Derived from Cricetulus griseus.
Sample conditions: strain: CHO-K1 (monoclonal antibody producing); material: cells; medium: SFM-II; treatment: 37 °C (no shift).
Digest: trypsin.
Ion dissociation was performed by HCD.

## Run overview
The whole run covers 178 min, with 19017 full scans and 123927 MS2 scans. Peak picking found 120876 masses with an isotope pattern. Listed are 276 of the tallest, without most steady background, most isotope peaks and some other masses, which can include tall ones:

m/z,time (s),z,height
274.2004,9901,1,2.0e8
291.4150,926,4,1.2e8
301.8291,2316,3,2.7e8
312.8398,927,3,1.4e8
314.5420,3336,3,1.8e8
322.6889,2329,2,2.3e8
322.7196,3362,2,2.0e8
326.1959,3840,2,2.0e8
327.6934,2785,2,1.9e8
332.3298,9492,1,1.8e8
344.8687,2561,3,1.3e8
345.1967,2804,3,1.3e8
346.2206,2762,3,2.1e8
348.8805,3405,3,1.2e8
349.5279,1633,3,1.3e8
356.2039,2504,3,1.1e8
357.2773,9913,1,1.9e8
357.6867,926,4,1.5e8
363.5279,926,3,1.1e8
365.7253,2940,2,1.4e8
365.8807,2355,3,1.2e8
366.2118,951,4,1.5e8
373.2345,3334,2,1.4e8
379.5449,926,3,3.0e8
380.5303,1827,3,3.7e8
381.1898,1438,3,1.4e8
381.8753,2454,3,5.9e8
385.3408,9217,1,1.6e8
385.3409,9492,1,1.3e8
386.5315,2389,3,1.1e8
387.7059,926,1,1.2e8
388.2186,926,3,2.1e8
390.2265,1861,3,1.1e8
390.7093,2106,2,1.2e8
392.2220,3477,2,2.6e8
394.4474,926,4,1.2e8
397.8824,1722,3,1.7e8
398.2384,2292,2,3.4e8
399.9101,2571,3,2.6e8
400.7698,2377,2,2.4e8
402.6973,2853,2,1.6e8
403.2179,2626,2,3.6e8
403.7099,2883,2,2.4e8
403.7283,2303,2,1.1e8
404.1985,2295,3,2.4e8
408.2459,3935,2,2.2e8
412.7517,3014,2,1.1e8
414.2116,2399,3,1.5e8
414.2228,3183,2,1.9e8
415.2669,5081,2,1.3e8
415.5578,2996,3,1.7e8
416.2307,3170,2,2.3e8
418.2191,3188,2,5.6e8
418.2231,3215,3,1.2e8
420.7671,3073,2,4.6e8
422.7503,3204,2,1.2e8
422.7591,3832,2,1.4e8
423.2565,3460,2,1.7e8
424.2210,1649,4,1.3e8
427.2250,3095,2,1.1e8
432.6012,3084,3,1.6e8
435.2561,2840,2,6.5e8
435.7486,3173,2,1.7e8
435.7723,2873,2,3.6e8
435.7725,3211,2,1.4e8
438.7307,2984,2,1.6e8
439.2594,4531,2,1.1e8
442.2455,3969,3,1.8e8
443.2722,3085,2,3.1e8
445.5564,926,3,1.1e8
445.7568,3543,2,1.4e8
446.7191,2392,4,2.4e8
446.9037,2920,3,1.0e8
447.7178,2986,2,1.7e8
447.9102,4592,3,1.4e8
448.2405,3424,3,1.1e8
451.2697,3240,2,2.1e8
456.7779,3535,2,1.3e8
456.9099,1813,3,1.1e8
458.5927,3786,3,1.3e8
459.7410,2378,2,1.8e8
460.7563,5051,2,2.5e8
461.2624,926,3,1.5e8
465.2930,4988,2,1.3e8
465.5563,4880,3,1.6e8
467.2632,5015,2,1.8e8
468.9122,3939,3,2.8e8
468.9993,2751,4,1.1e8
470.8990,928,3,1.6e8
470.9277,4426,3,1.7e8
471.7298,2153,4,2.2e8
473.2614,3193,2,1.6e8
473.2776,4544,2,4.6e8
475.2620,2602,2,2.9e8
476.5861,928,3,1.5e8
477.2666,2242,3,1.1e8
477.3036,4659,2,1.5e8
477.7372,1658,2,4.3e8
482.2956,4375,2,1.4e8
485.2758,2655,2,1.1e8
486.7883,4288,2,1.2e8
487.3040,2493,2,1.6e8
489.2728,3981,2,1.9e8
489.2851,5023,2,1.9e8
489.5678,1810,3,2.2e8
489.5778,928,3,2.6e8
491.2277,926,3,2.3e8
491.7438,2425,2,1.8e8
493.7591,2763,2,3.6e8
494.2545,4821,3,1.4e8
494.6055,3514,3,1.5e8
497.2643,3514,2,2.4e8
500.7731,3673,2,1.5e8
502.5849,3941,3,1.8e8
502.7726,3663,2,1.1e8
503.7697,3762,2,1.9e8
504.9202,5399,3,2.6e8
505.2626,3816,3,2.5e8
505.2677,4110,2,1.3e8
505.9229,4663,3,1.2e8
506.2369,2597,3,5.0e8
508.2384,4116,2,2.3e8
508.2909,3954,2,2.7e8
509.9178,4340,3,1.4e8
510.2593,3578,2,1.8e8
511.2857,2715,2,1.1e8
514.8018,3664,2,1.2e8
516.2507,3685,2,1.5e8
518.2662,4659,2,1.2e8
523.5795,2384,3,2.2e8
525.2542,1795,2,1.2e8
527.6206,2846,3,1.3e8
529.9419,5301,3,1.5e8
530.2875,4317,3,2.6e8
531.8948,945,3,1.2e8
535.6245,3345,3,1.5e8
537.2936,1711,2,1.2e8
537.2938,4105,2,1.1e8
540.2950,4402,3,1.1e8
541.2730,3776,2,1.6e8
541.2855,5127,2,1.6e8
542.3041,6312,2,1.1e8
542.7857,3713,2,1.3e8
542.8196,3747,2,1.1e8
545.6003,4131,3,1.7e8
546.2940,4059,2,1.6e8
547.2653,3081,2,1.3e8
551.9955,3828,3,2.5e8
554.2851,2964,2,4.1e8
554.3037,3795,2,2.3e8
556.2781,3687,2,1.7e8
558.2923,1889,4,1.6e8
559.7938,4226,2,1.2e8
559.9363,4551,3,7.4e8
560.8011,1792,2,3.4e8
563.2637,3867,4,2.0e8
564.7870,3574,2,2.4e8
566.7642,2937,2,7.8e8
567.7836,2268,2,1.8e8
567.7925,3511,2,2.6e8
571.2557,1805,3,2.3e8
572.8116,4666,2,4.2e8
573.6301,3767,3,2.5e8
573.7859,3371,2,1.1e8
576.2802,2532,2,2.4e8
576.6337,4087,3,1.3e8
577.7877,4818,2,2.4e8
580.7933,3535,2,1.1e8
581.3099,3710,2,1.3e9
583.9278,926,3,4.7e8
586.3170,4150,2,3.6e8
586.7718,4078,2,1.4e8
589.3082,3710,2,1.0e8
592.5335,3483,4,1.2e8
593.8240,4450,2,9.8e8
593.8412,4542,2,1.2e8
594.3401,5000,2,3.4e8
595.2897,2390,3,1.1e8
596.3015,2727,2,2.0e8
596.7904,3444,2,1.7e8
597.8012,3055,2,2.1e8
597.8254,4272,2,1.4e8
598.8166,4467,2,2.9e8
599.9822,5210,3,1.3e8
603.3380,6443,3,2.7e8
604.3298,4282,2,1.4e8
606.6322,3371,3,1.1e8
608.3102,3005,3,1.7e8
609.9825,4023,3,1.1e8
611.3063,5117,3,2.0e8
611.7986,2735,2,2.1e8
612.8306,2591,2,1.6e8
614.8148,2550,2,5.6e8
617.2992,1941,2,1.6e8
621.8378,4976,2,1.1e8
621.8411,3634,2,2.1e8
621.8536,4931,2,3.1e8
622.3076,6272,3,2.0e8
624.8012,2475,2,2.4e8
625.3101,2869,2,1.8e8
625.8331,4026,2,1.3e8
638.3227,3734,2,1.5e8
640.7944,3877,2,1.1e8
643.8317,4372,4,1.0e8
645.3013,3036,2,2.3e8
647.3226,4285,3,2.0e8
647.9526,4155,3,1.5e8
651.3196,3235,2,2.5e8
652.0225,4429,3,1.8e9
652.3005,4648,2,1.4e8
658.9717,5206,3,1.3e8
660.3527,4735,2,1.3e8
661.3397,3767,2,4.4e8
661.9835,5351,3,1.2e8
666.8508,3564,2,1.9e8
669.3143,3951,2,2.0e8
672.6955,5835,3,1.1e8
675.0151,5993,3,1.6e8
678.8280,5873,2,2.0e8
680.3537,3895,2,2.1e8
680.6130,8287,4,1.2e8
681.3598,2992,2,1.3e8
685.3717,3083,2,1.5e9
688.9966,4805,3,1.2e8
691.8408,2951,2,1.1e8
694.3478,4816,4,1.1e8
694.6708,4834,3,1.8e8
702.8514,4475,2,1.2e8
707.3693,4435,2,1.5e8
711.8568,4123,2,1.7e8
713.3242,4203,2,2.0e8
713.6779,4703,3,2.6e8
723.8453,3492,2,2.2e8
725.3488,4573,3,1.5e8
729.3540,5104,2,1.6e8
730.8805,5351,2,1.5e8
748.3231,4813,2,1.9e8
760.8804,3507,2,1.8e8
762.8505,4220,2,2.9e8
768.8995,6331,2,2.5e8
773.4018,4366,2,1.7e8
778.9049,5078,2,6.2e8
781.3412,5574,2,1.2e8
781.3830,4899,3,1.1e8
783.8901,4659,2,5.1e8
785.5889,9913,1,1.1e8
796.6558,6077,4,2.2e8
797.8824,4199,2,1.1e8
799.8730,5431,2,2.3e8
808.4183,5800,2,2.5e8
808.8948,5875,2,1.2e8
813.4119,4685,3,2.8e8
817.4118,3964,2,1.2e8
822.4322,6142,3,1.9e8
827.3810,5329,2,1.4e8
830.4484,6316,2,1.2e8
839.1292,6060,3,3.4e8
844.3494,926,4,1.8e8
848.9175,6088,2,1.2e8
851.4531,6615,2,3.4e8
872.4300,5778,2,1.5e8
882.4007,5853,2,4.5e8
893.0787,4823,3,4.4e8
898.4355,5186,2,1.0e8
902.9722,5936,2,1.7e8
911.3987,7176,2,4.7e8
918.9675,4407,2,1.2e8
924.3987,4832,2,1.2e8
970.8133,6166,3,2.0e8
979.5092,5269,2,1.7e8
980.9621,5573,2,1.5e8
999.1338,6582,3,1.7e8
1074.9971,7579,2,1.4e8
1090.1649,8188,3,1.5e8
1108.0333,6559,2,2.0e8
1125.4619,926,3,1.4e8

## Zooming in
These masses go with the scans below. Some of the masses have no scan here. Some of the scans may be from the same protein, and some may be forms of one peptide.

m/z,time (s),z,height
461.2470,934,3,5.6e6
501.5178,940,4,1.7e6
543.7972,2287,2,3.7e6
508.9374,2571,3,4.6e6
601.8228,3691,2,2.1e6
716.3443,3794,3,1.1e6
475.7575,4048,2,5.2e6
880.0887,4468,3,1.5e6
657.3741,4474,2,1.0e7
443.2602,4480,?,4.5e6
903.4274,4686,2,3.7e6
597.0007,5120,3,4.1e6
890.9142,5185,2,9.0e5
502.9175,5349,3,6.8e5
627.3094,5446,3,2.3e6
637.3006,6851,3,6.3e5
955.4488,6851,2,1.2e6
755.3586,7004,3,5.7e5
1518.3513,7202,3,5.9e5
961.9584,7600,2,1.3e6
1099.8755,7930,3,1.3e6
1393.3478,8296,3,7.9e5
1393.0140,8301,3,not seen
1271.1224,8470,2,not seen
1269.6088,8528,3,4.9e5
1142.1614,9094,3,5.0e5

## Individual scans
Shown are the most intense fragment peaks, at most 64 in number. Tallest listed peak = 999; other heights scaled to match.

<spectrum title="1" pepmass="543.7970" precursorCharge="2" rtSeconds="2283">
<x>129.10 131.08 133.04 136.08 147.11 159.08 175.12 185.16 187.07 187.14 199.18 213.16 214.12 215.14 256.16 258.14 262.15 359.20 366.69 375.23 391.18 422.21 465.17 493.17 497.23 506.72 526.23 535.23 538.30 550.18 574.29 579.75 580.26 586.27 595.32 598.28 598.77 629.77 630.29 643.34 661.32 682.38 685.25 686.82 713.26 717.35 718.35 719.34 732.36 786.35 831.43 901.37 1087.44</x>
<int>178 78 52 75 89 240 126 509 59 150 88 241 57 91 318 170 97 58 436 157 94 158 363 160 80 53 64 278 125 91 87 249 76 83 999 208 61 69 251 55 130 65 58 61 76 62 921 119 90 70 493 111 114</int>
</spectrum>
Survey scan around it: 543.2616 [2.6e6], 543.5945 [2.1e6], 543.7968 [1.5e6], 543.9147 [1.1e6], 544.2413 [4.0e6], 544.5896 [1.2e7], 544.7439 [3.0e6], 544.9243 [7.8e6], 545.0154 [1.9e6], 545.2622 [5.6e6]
Best hit: AAILGSSQPSR (prob. 99%)
Source protein: Calpastatin (Cast, A0A9J7FIS5)
Ion assignments:
y1	175.12
y2	262.15
y3	359.20
y5	574.29
y6	661.32
y7	718.35
y8	831.43
b3	256.16
internal-LGS	258.14

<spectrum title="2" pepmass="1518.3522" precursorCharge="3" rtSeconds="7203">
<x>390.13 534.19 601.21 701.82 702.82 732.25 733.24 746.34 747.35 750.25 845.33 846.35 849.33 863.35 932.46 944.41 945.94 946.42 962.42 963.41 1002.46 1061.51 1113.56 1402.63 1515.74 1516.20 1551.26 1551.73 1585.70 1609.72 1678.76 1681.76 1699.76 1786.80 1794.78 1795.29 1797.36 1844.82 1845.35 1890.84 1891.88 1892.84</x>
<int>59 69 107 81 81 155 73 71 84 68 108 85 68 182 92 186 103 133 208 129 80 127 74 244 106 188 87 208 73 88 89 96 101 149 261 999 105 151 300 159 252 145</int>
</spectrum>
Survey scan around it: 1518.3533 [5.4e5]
Best hit: SESGEEMLVPFQDAPVEVEEN[Deamidated]TELPDYLPEDESPTKEQDK selected as M+2 (prob. 90%)
Source protein: Armadillo repeat-containing protein 1 (H671_2g6541, A0A061IDX8)
Ion assignments:
y8	932.46
y9	1061.51
y12	1402.63
y12(2+)	701.82
y13	1515.74
y14	1678.76
y16	1890.84
y16(2+)	945.94
y17(2+)	1002.46
y26(2+)	1516.20
y27(2+)	1551.73
y31(2+)	1795.29
y32(2+)	1844.82
b7	750.25
b8	863.35
b9	962.42
y31-NH3(2+)	1786.80
b6-H2O	601.21
b7-H2O	732.25
b8-H2O	845.33
b9-H2O	944.41
b16-NH3	1699.76
internal-EEM	390.13

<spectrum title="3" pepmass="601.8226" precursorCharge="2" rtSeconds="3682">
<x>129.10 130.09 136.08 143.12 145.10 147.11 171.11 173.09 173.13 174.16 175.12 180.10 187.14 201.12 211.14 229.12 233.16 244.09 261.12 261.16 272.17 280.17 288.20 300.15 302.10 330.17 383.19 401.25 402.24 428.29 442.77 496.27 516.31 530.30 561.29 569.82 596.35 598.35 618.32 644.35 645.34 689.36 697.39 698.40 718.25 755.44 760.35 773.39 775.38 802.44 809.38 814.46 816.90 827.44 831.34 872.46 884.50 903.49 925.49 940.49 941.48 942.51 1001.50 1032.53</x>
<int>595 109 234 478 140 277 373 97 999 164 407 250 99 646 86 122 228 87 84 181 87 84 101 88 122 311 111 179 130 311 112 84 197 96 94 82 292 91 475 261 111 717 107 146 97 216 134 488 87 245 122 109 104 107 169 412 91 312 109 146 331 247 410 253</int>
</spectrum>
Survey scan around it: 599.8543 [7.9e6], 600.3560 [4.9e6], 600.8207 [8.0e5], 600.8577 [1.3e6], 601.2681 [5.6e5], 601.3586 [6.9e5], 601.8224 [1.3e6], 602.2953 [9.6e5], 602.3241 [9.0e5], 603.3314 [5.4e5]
Best hit: AVETLAGSLGER (prob. 99%)
Source protein: Calpastatin (Cast, A0A9J7FIS5)
Ion assignments:
y1	175.12
y5	561.29
y6	618.32
y7	689.36
y8	802.44
y9	903.49
y10	1032.53
b2	171.11
b3	300.15
b4-H2O	383.19
b5-H2O	496.27
a2	143.12
internal-VET	330.17

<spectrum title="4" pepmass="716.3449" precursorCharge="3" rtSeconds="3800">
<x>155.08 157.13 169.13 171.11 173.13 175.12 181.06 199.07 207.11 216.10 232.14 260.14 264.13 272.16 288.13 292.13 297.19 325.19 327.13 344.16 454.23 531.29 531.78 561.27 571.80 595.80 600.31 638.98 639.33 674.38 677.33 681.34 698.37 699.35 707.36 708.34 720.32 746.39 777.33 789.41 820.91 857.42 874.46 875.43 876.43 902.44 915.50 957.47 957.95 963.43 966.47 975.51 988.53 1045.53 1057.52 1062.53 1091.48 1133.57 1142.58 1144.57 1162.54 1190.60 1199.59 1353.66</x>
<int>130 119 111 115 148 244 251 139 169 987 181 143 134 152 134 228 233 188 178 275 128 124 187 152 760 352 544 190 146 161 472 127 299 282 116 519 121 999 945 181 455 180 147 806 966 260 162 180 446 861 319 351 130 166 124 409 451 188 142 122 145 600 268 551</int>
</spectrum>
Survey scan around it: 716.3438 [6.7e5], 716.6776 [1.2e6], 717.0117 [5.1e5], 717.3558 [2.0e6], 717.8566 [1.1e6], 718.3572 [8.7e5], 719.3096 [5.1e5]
Best hit: SQQYSSIYGASVSDEELKR (prob. 99%)
Source protein: Coiled-coil-helix-coiled-coil-helix domain containing 3 (Chchd3, G3HH22)
Ion assignments:
y1	175.12
y5	674.38
y6	789.41
y8	975.51
y9	1062.53
y9(2+)	531.78
y10	1133.57
y11	1190.60
y11(2+)	595.80
y12	1353.66
y12(2+)	677.33
y15(2+)	820.91
y16(2+)	902.44
y17(2+)	966.47
b2	216.10
b3	344.16
y17-H2O(2+)	957.47
y17-NH3(2+)	957.95
b2-NH3	199.07
b3-NH3	327.13
internal-QY-CO	264.13
internal-QY	292.13

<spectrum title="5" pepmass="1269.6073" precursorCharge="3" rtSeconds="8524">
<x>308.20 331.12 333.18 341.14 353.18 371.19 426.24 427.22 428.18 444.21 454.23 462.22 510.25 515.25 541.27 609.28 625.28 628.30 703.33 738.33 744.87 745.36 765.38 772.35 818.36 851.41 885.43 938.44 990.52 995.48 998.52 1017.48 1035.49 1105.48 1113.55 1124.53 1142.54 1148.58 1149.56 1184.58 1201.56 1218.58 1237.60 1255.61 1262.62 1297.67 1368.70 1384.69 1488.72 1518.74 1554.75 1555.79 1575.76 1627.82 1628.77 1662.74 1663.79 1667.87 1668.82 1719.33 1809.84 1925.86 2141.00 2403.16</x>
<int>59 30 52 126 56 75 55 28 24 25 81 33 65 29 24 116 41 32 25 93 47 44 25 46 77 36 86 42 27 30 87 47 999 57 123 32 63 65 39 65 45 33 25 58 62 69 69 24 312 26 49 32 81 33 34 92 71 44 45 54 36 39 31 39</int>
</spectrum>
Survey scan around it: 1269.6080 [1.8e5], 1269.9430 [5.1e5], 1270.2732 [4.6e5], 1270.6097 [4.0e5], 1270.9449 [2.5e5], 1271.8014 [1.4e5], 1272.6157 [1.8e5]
Best hit: EQLPPLSDDFLLDALSQDFSSPENIPSLEFEDAK (prob. 99%)
Source protein: Calpastatin (Cast, A0A9J7FIS5)
Ion assignments:
y3	333.18
y4	462.22
y5	609.28
y6	738.33
y7	851.41
y8	938.44
y9	1035.49
y10	1148.58
y11	1262.62
y13	1488.72
y13(2+)	744.87
y14	1575.76
y16	1809.84
b3	371.19
b9	995.48
b10	1142.54
b11	1255.61
b12	1368.70
b14	1554.75
b15	1667.87
y4-H2O	444.21
y9-H2O	1017.48
b3-H2O	353.18
b10-H2O	1124.53
b11-H2O	1237.60
internal-LPP	308.20
internal-SQD	331.12
internal-PEN	341.14
internal-SPEN	428.18
internal-PENI	454.23
internal-PPLSD	510.25
internal-PPLSDD	625.28
internal-PSLEFE	703.33

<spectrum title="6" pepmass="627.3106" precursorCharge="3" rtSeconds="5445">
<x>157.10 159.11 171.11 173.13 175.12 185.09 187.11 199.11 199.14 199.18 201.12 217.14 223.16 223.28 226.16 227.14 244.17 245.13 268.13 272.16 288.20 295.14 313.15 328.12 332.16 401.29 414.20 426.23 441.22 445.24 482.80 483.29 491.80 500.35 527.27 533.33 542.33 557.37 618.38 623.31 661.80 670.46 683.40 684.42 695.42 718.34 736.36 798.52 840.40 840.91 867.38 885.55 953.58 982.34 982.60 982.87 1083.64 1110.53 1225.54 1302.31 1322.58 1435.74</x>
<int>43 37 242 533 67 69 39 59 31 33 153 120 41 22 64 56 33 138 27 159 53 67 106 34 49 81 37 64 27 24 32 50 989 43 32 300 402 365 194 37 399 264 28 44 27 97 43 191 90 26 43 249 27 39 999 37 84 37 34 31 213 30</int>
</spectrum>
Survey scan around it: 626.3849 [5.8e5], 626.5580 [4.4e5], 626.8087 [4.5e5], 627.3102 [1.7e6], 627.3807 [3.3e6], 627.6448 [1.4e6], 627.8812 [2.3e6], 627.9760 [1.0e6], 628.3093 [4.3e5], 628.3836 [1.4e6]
Best hit: TVMLIPDDKMSEIMEK (prob. 99%)
Source protein: BRCA2 and CDKN1A-interacting protein (Bccip, G3IGN7)
Ion assignments:
y6	736.36
y7	867.38
y9	1110.53
y10	1225.54
y11	1322.58
y11(2+)	661.80
y12(2+)	718.34
y14(2+)	840.40
b2	201.12
b3	332.16
a2	173.13

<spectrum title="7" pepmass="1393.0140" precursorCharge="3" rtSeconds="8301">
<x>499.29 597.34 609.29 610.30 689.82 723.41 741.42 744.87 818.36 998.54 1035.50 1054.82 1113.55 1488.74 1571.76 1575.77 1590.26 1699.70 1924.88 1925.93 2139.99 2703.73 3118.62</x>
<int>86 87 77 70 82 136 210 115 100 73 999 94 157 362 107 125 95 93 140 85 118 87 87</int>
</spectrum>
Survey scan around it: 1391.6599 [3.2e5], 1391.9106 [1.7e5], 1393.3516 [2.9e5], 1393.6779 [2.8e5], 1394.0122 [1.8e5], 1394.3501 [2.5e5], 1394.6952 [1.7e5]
Compared with scan 5, this peptide measures about 370.22 Da heavier. Shared peaks include scan 5's y5, y9, y13, y13(2+) and y14. Moved by the same mass: that scan's b3 to 741.42 (b6 here).
Best hit: ELKEQLPPLSDDFLLDALSQDFSSPENIPSLEFEDAK (prob. 60%)
Source protein: Calpastatin (Cast, A0A9J7FIS5), if the peptide is right
Ion assignments:
y5	609.29
y9	1035.50
y13	1488.74
y13(2+)	744.87
y14	1575.77
y17	1924.88
y19	2139.99
b6	741.42
b28(2+)	1571.76
b6-H2O	723.41
internal-LKEQ	499.29

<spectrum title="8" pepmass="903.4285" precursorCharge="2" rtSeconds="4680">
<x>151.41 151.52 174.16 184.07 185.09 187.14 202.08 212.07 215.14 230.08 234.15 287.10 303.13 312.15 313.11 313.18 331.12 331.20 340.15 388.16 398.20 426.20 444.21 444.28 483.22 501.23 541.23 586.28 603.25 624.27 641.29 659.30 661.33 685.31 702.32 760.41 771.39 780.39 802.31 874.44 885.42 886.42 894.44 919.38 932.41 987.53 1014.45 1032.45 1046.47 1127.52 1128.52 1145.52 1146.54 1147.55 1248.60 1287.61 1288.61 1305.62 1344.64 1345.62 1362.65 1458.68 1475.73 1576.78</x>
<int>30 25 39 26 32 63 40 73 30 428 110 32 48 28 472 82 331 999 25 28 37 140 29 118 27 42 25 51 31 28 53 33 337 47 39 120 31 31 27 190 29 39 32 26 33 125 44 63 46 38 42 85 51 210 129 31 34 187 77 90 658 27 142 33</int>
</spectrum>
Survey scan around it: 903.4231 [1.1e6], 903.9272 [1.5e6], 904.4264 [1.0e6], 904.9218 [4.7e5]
Best hit: NDTLGGTC[Carbamidomethyl]LNVGC[Carbamidomethyl]IPSK (prob. 99%)
Source protein: Dihydrolipoyl dehydrogenase, mitochondrial (DLD, Q8CIZ7)
Ion assignments:
y2	234.15
y3	331.20
y4	444.28
y6	661.33
y7	760.41
y8	874.44
y9	987.53
y10	1147.55
y11	1248.60
y12	1305.62
y13	1362.65
y14	1475.73
y15	1576.78
b2	230.08
b3	331.12
b4	444.21
b5	501.23
b7	659.30
b9	932.41
b10	1046.47
b11	1145.52
y3-H2O	313.18
y12-H2O	1287.61
y12-NH3	1288.61
y13-H2O	1344.64
y13-NH3	1345.62
y14-NH3	1458.68
y15-NH3(2+)	780.39
b2-H2O	212.07
b3-H2O	313.11
b4-H2O	426.20
b5-H2O	483.22
b6-NH3	541.23
b7-H2O	641.29
b8-NH3	802.31
b11-H2O	1127.52
a2	202.08
a3	303.13
prec-H2O(2+)	894.44
internal-PS	185.09
internal-TL-CO	187.14
internal-TL	215.14
b11-H2O M+1	1128.52

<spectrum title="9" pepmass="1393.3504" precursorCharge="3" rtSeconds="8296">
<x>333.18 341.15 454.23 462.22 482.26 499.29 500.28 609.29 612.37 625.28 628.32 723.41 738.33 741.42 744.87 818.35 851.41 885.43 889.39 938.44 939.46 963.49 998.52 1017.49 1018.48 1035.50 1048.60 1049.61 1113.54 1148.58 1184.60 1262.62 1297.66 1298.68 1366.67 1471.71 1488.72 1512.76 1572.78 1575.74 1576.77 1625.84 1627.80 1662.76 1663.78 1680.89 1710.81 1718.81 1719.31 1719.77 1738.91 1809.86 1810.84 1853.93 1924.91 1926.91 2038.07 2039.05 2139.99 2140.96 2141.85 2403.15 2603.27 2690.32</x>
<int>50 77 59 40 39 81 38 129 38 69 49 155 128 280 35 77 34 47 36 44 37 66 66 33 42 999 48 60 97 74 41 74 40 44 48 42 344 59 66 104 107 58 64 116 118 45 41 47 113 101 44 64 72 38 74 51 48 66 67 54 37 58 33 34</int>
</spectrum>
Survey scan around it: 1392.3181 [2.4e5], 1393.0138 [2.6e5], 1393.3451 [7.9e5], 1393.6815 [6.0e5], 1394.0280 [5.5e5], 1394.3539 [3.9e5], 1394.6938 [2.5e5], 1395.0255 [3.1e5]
Best hit: ELKEQLPPLSDDFLLDALSQDFSSPENIPSLEFEDAK selected as M+1 (prob. 90%)
Source protein: Calpastatin (Cast, A0A9J7FIS5)
Ion assignments:
y3	333.18
y4	462.22
y5	609.29
y6	738.33
y7	851.41
y8	938.44
y9	1035.50
y10	1148.58
y11	1262.62
y13	1488.72
y13(2+)	744.87
y14	1575.74
y15	1662.76
y16	1809.86
y17	1924.91
y19	2139.99
y31(2+)	1718.81
b5	628.32
b6	741.42
b9	1048.60
b13	1512.76
b14	1625.84
b15	1738.91
b16	1853.93
b18	2038.07
b21(2+)	1184.60
y9-H2O	1017.49
y9-NH3	1018.48
y13-NH3	1471.71
b4-H2O	482.26
b6-H2O	723.41
internal-PEN	341.15
internal-PENI	454.23
internal-LKEQ	499.29
internal-PPLSDD	625.28
b9 M+1	1049.61
y31(2+) M+1	1719.31

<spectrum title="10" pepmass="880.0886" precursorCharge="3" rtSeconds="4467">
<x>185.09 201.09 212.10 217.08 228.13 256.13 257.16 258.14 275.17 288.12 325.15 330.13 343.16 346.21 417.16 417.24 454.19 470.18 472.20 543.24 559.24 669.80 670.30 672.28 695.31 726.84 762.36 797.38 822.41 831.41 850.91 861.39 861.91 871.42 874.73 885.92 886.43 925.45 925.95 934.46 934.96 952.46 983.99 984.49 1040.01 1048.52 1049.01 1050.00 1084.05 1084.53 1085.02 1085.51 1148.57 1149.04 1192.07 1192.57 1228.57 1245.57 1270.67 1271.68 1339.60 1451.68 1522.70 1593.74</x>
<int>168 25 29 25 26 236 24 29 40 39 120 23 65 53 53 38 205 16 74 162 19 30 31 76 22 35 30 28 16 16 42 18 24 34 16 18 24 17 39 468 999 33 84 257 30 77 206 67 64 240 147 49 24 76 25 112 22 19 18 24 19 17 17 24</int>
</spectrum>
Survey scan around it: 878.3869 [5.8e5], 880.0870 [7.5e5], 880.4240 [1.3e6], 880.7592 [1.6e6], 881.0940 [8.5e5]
Best hit: [Acetyl]-AAASEAEVPAGGAEDRPSAAEELAAQK (prob. 90%)
Source protein: Pre-mRNA-splicing factor SYF2 (Syf2, A0A8C2QLY6)
Ion assignments:
y2	275.17
y3	346.21
y4	417.24
y12	1270.67
y19(2+)	934.46
y20(2+)	983.99
y21(2+)	1048.52
y24(2+)	1192.07
b2	185.09
b3	256.13
b4	343.16
b5	472.20
b6	543.24
b7	672.28
y2-H2O	257.16
y2-NH3	258.14
y19-H2O(2+)	925.45
y19-NH3(2+)	925.95
b4-H2O	325.15
b5-H2O	454.19
a3	228.13
internal-EA	201.09
internal-SE	217.08
internal-ASE	288.12
internal-EAE	330.13
internal-SEAE	417.16
y19(2+) M+1	934.96
y12 M+1	1271.68

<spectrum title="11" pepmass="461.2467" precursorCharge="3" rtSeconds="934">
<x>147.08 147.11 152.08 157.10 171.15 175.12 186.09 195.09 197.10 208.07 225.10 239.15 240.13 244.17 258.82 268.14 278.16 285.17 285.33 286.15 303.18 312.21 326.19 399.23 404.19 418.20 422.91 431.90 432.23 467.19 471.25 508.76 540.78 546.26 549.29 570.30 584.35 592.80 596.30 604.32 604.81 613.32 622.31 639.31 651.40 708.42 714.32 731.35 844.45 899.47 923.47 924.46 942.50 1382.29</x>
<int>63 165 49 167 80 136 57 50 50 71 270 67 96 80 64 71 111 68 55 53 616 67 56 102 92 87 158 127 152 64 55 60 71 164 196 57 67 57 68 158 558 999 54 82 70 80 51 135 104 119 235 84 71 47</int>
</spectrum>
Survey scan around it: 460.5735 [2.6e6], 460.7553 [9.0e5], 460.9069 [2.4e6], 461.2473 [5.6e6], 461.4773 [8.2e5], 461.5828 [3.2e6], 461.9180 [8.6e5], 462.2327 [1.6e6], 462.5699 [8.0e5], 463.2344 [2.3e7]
Best hit: GVQRPLGQQDQR (prob. 99%)
Source protein: BRCA2 and CDKN1A-interacting protein (Bccip, G3IGN7)
Ion assignments:
y1	175.12
y2	303.18
y3	418.20
y4	546.26
y6	731.35
y8(2+)	471.25
y9(2+)	549.29
y10(2+)	613.32
b2	157.10
b6	651.40
b7	708.42
b11(2+)	604.32
y2-H2O	285.17
y2-NH3	286.15
y6-NH3	714.32
y8-H2O	923.47
y8-NH3	924.46
y9-NH3(2+)	540.78
y10-NH3(2+)	604.81
internal-GQ	186.09
internal-PLGQQD	639.31

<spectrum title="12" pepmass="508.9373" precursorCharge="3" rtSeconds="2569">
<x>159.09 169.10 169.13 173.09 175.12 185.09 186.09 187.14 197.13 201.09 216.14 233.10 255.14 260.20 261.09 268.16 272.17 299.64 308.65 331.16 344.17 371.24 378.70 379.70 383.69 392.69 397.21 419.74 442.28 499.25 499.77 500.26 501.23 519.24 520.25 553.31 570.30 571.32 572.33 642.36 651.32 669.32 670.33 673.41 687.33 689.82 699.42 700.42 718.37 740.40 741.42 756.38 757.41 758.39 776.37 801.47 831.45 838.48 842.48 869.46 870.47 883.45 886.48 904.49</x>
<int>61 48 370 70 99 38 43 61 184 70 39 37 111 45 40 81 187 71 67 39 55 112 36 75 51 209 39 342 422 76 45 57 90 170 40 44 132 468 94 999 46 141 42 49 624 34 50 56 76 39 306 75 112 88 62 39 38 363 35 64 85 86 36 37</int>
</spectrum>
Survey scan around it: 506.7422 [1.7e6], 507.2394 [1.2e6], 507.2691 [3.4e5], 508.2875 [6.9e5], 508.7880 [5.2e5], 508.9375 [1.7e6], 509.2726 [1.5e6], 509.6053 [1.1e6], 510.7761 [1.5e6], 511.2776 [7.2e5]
Best hit: SKDTSPAPVAEAVPR (prob. 99%)
Source protein: Calpastatin (Cast, A0A9J7FIS5)
Ion assignments:
y1	175.12
y2	272.17
y3	371.24
y4	442.28
y5	571.32
y6	642.36
y7	741.42
y8	838.48
y8(2+)	419.74
b2	216.14
b3	331.16
b5	519.24
b6(2+)	308.65
b7	687.33
b7(2+)	344.17
b8(2+)	392.69
b9	883.45
y2-NH3	255.14
y5-H2O	553.31
b5-H2O	501.23
b6-H2O(2+)	299.64
b7-H2O	669.32
b8-H2O(2+)	383.69
internal-PA	169.10
internal-PV-CO	169.13
internal-AE-CO	173.09
internal-SP	185.09
internal-PV	197.13
internal-AE	201.09
internal-APV	268.16

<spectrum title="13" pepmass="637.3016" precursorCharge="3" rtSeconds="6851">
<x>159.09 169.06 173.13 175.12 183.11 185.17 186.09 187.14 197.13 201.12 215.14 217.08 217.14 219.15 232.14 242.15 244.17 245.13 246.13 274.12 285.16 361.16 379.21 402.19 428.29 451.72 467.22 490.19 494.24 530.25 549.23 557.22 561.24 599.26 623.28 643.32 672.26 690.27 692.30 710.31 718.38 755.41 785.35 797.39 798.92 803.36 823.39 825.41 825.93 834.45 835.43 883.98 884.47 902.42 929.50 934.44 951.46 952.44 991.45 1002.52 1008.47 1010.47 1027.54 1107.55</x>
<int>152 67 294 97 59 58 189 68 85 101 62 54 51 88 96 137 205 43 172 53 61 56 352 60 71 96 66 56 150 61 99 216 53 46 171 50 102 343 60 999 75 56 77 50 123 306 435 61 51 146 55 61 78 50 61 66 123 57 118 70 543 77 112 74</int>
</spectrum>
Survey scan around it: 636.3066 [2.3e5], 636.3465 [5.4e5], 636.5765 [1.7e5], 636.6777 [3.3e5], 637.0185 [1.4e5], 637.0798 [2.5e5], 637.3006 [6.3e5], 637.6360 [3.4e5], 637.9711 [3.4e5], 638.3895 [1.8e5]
Best hit: C[Carbamidomethyl]LSEAELVGQLSEDFGR (prob. 99%)
Source protein: Calpastatin (Cast, A0A9J7FIS5)
Ion assignments:
y1	175.12
y2	232.14
y3	379.21
y4	494.24
y5	623.28
y6	710.31
y7	823.39
y8	951.46
y9	1008.47
y10	1107.55
b2	274.12
b3	361.16
b4	490.19
b5	561.24
b6	690.27
b7	803.36
b8	902.42
y6-H2O	692.30
y8-NH3	934.44
y8-H2O(2+)	467.22
y9-NH3	991.45
b6-H2O	672.26
b7-H2O	785.35
a2	246.13
internal-LS-CO	173.13
internal-LS-H2O	183.11
internal-GQ	186.09
internal-LS	201.12
internal-SE	217.08
internal-QL	242.15
internal-VGQ	285.16

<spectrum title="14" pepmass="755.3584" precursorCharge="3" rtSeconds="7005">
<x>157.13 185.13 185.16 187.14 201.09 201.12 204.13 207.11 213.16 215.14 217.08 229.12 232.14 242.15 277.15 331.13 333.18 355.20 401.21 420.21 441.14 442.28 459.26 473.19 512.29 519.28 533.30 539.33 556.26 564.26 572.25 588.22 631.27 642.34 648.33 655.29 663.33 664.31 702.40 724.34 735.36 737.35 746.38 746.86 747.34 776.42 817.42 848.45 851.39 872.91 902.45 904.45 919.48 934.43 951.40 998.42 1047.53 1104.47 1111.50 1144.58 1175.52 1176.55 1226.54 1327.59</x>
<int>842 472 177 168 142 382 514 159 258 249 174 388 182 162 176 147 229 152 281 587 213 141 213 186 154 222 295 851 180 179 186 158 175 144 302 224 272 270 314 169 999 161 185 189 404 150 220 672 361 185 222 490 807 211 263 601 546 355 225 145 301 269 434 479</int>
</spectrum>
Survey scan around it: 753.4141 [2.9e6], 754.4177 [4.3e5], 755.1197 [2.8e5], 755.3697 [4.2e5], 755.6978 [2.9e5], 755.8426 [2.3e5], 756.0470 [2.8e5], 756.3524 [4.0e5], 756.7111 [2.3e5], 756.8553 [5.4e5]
Best hit: VEEDVMSDQALQALSDSLGTR (prob. 99%)
Source protein: Calpastatin (Cast, A0A9J7FIS5)
Ion assignments:
y3	333.18
y5	533.30
y6	648.33
y7	735.36
y8	848.45
y9	919.48
y10	1047.53
b2	229.12
b4	473.19
b5	572.25
y9-NH3	902.45
b12-H2O	1327.59
a2	201.12
internal-SDQ	331.13

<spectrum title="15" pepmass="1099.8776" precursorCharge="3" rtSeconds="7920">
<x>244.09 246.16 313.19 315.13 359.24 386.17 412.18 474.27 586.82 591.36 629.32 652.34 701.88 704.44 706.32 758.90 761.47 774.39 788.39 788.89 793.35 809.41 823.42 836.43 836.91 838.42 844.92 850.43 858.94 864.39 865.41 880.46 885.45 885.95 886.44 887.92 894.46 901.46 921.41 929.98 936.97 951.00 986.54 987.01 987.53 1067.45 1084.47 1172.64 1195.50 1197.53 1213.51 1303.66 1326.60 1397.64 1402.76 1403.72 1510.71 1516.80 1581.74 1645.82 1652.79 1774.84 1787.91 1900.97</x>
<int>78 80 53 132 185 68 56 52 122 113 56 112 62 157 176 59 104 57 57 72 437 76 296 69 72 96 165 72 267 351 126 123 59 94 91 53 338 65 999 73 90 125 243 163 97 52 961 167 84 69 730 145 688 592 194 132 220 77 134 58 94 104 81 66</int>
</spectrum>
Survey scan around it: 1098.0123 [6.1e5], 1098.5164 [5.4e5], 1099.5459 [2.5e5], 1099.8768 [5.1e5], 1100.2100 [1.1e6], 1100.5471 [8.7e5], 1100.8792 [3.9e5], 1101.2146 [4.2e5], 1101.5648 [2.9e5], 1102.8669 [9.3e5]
Best hit: VLGAHILGPGAGEMVNEAALALEYGASCEDIAR (prob. 99%)
Source protein: Dihydrolipoyl dehydrogenase, mitochondrial (DLD, Q8CIZ7)
Ion assignments:
y2	246.16
y3	359.24
y4	474.27
y6	706.32
y7	793.35
y8	864.39
y9	921.41
y10	1084.47
y11	1213.51
y12	1326.60
y13	1397.64
y14	1510.71
y15	1581.74
y16	1652.79
b6	591.36
b7	704.44
b8	761.47
b13	1172.64
b13(2+)	586.82
b14	1303.66
b14(2+)	652.34
b15	1402.76
b15(2+)	701.88
b16	1516.80
b16(2+)	758.90
b17	1645.82
b17(2+)	823.42
b18(2+)	858.94
b19	1787.91
b19(2+)	894.46
b20	1900.97
b20(2+)	951.00
y10-NH3	1067.45
y11-H2O	1195.50
b18-NH3(2+)	850.43
b19-H2O(2+)	885.45
b19-NH3(2+)	885.95
internal-NE	244.09
internal-NEA	315.13
internal-NEAA	386.17
internal-PGAGE	412.18

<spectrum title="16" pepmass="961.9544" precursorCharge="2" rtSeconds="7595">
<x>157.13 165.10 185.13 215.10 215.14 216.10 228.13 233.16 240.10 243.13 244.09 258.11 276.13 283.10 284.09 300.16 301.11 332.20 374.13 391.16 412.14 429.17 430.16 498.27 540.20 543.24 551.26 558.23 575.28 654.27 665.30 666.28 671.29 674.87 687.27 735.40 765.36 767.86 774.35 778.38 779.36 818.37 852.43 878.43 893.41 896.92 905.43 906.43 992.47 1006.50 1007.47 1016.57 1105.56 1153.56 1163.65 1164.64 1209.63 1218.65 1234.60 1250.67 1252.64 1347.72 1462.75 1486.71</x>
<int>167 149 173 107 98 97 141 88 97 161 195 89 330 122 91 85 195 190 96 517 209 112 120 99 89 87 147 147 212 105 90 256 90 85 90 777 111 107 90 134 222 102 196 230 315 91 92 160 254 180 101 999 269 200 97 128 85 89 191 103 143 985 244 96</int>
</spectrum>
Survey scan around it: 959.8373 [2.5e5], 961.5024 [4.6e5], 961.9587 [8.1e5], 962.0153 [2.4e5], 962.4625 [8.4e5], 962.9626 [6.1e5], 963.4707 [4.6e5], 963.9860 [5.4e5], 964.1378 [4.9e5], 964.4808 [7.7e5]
Best hit: unknown

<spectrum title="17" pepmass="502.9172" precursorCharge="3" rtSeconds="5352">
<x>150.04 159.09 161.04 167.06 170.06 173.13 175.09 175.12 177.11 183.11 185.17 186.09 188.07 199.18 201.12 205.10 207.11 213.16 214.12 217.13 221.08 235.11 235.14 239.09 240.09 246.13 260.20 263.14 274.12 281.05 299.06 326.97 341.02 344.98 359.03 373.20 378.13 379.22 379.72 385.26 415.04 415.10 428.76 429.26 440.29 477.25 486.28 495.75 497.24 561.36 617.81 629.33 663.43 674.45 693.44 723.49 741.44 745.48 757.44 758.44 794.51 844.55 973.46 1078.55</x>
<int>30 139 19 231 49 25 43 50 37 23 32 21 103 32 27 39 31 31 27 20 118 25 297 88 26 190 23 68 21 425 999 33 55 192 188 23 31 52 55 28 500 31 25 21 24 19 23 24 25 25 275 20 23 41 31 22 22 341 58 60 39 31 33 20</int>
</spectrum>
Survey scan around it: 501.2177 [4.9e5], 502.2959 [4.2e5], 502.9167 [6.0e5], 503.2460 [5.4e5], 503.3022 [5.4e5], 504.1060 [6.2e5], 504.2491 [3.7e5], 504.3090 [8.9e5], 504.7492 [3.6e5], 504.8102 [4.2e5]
Best hit: WSFDDVPM[Oxidation]KPLR (prob. 90%)
Source protein: BRCA2 and CDKN1A-interacting protein (Bccip, G3IGN7)
Ion assignments:
y1	175.12
y3	385.26
y6	757.44
y6(2+)	379.22
y7(2+)	428.76
y8(2+)	486.28
b2	274.12
y6-CH4SO	693.44
a2	246.13
prec-NH3(3+)	497.24
imm. W	159.09

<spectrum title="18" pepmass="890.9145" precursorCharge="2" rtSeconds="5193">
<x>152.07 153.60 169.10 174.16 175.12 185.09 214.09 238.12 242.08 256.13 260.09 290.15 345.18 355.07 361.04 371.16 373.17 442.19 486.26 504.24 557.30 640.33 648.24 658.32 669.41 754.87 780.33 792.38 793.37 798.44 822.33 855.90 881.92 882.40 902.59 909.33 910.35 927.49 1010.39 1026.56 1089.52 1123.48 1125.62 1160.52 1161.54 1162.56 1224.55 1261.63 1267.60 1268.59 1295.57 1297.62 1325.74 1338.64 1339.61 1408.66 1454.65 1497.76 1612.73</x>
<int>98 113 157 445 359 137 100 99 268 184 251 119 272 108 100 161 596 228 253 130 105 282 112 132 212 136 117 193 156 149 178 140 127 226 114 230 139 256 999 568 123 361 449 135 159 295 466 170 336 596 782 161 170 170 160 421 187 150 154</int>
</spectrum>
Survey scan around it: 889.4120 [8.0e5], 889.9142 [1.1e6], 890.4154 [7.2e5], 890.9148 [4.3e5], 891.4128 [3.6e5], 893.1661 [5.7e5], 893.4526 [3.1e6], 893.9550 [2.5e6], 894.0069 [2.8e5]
Best hit: DSGIIATITSSSENDDR (prob. 99%)
Source protein: Protein TANC2 (Tanc1, G3H8L1)
Ion assignments:
y1	175.12
y2	290.15
y7	822.33
y9	1010.39
y10	1123.48
y11	1224.55
y12	1295.57
y13	1408.66
b3	260.09
b4	373.17
b5	486.26
b6	557.30
b3-H2O	242.08
b7-H2O	640.33
a4	345.18
prec-H2O(2+)	881.92
prec-NH3(2+)	882.40

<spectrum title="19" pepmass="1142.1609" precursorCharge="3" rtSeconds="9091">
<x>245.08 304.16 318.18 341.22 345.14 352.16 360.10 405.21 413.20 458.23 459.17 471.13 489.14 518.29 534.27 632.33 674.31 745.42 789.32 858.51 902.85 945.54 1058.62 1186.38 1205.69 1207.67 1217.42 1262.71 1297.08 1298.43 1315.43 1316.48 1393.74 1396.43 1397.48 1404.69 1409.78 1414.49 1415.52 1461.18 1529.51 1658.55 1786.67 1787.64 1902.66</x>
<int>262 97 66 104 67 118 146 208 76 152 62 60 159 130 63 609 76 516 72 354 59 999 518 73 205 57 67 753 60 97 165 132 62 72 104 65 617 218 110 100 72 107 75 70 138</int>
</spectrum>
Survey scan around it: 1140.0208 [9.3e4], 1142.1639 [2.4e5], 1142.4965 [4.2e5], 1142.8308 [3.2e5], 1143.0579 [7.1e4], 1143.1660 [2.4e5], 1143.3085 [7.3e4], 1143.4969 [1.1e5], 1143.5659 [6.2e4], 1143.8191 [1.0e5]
Best hit: QTDISEDS[Phospho]DDEVDEDEIFGFISLLNLTER (prob. 85%) or QTDIS[Phospho]EDSDDEVDEDEIFGFISLLNLTER (prob. 10%)
Source protein: BRCA2 and CDKN1A-interacting protein (Bccip, G3IGN7)
Ion assignments, assuming the first:
y2	304.16
y3	405.21
y4	518.29
y5	632.33
y6	745.42
y7	858.51
y8	945.54
y9	1058.62
y10	1205.69
y11	1262.71
y12	1409.78
b3	345.14
b4	458.23
b6	674.31
b7	789.32
b10	1186.38
b11	1315.43
b12	1414.49
b13	1529.51
b14	1658.55
b12-NH3	1397.48
internal-ED	245.08
internal-IFG	318.18
internal-LLN	341.22
internal-FGF	352.16
internal-DDE	360.10
internal-DDEV	459.17
internal-DEDE	489.14

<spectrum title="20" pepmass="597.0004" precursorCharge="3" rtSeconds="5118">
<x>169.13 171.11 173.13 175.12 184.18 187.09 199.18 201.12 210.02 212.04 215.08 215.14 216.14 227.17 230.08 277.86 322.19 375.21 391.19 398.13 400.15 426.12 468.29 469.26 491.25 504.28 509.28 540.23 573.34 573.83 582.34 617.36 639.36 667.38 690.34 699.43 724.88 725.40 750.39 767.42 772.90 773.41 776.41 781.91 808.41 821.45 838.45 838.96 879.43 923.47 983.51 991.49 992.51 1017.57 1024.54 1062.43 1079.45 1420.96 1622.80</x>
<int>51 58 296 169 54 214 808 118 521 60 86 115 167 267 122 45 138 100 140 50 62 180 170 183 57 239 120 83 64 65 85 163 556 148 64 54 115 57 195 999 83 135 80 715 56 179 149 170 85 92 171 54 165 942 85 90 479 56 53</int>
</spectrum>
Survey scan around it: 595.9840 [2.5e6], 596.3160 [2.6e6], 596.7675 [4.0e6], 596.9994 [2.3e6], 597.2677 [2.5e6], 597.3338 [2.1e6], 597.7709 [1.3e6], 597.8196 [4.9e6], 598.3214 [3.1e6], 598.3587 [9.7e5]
Best hit: LLNDTSKPVGFLLSER (prob. 99%)
Source protein: BRCA2 and CDKN1A-interacting protein (Bccip, G3IGN7)
Ion assignments:
y1	175.12
y3	391.19
y4	504.28
y5	617.36
y7	821.45
y9	1017.57
y9(2+)	509.28
y10(2+)	573.34
y12(2+)	667.38
y13(2+)	724.88
y14(2+)	781.91
y15(2+)	838.45
b2	227.17
y14-H2O(2+)	772.90
y14-NH3(2+)	773.41
a2	199.18
internal-LS-CO	173.13
internal-LS	201.12
internal-SK	216.14
internal-ND	230.08

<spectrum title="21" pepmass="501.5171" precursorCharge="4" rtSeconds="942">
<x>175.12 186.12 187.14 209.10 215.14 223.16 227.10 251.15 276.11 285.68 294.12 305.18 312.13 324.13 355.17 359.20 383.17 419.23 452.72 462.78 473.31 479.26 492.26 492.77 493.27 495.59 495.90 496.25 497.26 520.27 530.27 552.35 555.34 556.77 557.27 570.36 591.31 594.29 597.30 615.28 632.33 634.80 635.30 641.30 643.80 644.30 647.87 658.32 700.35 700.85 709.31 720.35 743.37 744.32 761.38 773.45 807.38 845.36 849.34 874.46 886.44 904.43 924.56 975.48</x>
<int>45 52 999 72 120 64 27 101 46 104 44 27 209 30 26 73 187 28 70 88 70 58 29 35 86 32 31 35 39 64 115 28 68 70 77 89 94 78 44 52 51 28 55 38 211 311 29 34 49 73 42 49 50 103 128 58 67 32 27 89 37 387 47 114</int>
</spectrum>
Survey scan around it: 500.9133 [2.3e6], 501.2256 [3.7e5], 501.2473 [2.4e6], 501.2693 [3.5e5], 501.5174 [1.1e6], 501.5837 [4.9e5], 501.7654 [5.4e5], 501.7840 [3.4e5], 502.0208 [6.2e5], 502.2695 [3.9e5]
Best hit: HLLDDDGQGKPEKPPTKK (prob. 90%)
Source protein: Calpastatin (Cast, A0A9J7FIS5)
Ion assignments:
y4	473.31
y5	570.36
y5(2+)	285.68
y8	924.56
y8(2+)	462.78
y10(2+)	555.34
y12(2+)	647.87
b2	251.15
b4	479.26
b5	594.29
b6	709.31
y5-H2O	552.35
b12-H2O(2+)	644.30
a2	223.16
prec-NH3(4+)	497.26
Probably mixed in: TLSSHAPSEATNSAK (3+, m/z 500.91): b2 215.14, y3 305.18, y5 520.27, y6 591.31, b6 597.30, y7 720.35, y8 807.38, y9 904.43, y10 975.48

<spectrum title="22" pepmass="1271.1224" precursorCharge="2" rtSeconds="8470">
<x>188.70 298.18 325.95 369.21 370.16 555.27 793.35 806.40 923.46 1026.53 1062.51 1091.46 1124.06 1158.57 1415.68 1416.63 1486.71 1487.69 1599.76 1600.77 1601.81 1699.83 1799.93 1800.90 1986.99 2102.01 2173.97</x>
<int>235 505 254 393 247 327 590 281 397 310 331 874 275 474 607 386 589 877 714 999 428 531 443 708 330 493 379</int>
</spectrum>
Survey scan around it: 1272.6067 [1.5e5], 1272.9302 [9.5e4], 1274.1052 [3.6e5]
Best hit: TPVAADWTVLAEEMGFEYLEIR selected as M+1 (prob. 90%)
Source protein: Myeloid differentiation primary response protein MyD88 (Myd88, G3HQV3)
Ion assignments:
y8	1026.53
y11	1415.68
y12	1486.71
y13	1599.76
b3	298.18
b4	369.21
b6	555.27
b9-H2O	923.46
y13 M+1	1600.77

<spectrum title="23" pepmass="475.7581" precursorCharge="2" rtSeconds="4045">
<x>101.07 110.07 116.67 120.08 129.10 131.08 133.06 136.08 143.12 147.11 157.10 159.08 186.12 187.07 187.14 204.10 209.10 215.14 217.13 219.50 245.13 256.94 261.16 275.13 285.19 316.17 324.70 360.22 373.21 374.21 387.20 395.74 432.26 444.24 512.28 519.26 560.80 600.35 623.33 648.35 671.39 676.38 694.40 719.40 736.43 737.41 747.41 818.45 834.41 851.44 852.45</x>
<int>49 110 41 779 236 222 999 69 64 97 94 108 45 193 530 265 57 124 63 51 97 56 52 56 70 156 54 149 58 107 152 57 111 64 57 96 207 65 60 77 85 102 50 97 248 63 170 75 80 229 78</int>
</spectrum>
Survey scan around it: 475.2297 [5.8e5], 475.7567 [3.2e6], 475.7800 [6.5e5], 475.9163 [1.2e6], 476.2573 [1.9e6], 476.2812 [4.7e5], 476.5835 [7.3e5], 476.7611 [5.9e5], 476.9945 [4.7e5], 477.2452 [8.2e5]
Best hit: VGKFPFAAN (prob. 99%)
Source protein: Dihydrolipoyl dehydrogenase, mitochondrial (DLD, Q8CIZ7)
Ion assignments:
y1	133.06
y2	204.10
y3	275.13
y5	519.26
y8	851.44
b2	157.10
b3	285.19
b4	432.26
b6	676.38
b7	747.41
b7(2+)	374.21
b8	818.45
y2-NH3	187.07
y8-NH3	834.41
a2	129.10
internal-GK	186.12
internal-FP-CO	217.13
internal-FP	245.13
internal-PFA	316.17
internal-PFAA	387.20
imm. F	120.08

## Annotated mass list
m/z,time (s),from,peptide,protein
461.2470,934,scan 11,GVQRPLGQQDQR,Bccip
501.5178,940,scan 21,HLLDDDGQGKPEKPPTKK,Cast
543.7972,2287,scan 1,AAILGSSQPSR,Cast
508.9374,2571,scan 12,SKDTSPAPVAEAVPR,Cast
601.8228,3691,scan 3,AVETLAGSLGER,Cast
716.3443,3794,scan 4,SQQYSSIYGASVSDEELKR,Chchd3
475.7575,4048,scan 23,VGKFPFAAN,DLD
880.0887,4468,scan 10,[Acetyl]-AAASEAEVPAGGAEDRPSAAEELAAQK,Syf2
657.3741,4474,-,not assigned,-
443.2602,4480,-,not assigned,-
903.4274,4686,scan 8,NDTLGGTC[Carbamidomethyl]LNVGC[Carbamidomethyl]IPSK,DLD
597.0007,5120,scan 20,LLNDTSKPVGFLLSER,Bccip
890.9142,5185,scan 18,DSGIIATITSSSENDDR,Tanc1
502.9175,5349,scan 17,WSFDDVPM[Oxidation]KPLR,Bccip
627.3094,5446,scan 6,TVMLIPDDKMSEIMEK,Bccip
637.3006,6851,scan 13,C[Carbamidomethyl]LSEAELVGQLSEDFGR,Cast
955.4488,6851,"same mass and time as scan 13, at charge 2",C[Carbamidomethyl]LSEAELVGQLSEDFGR,Cast
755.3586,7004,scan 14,VEEDVMSDQALQALSDSLGTR,Cast
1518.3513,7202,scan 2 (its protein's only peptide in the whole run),SESGEEMLVPFQDAPVEVEEN[Deamidated]TELPDYLPEDESPTKEQDK selected as M+2,Armadillo repeat-containing protein 1 (A0A061IDX8) (rests on one peptide)
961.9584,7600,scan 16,not assigned,-
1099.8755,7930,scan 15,VLGAHILGPGAGEMVNEAALALEYGASCEDIAR,DLD
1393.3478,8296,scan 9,ELKEQLPPLSDDFLLDALSQDFSSPENIPSLEFEDAK selected as M+1,Cast
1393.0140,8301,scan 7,ELKEQLPPLSDDFLLDALSQDFSSPENIPSLEFEDAK (uncertain),"Cast, if the peptide is right"
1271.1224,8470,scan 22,TPVAADWTVLAEEMGFEYLEIR selected as M+1,Myd88
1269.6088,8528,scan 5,EQLPPLSDDFLLDALSQDFSSPENIPSLEFEDAK,Cast
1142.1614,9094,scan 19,QTDISEDS[Phospho]DDEVDEDEIFGFISLLNLTER (site uncertain),Bccip

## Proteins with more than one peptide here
- Scans 1, 3, 5, 9, 12, 13, 14 and 21: 8 peptides of Calpastatin (Cast, A0A9J7FIS5). These scans cover residues 49-59, 364-384, 445-461, 478-492, 515-526, 580-616 and 702-719 of its 791 residues. Scan 7 may belong here too.
- Scans 6, 11, 17, 19 and 20: 5 peptides of BRCA2 and CDKN1A-interacting protein (Bccip, G3IGN7). These scans cover residues 13-24, 107-135, 167-182 and 279-306 of its 313 residues.
- Scans 8, 15 and 23: 3 peptides of Dihydrolipoyl dehydrogenase, mitochondrial (DLD, Q8CIZ7). These scans cover residues 73-89, 418-426 and 450-482 of its 509 residues.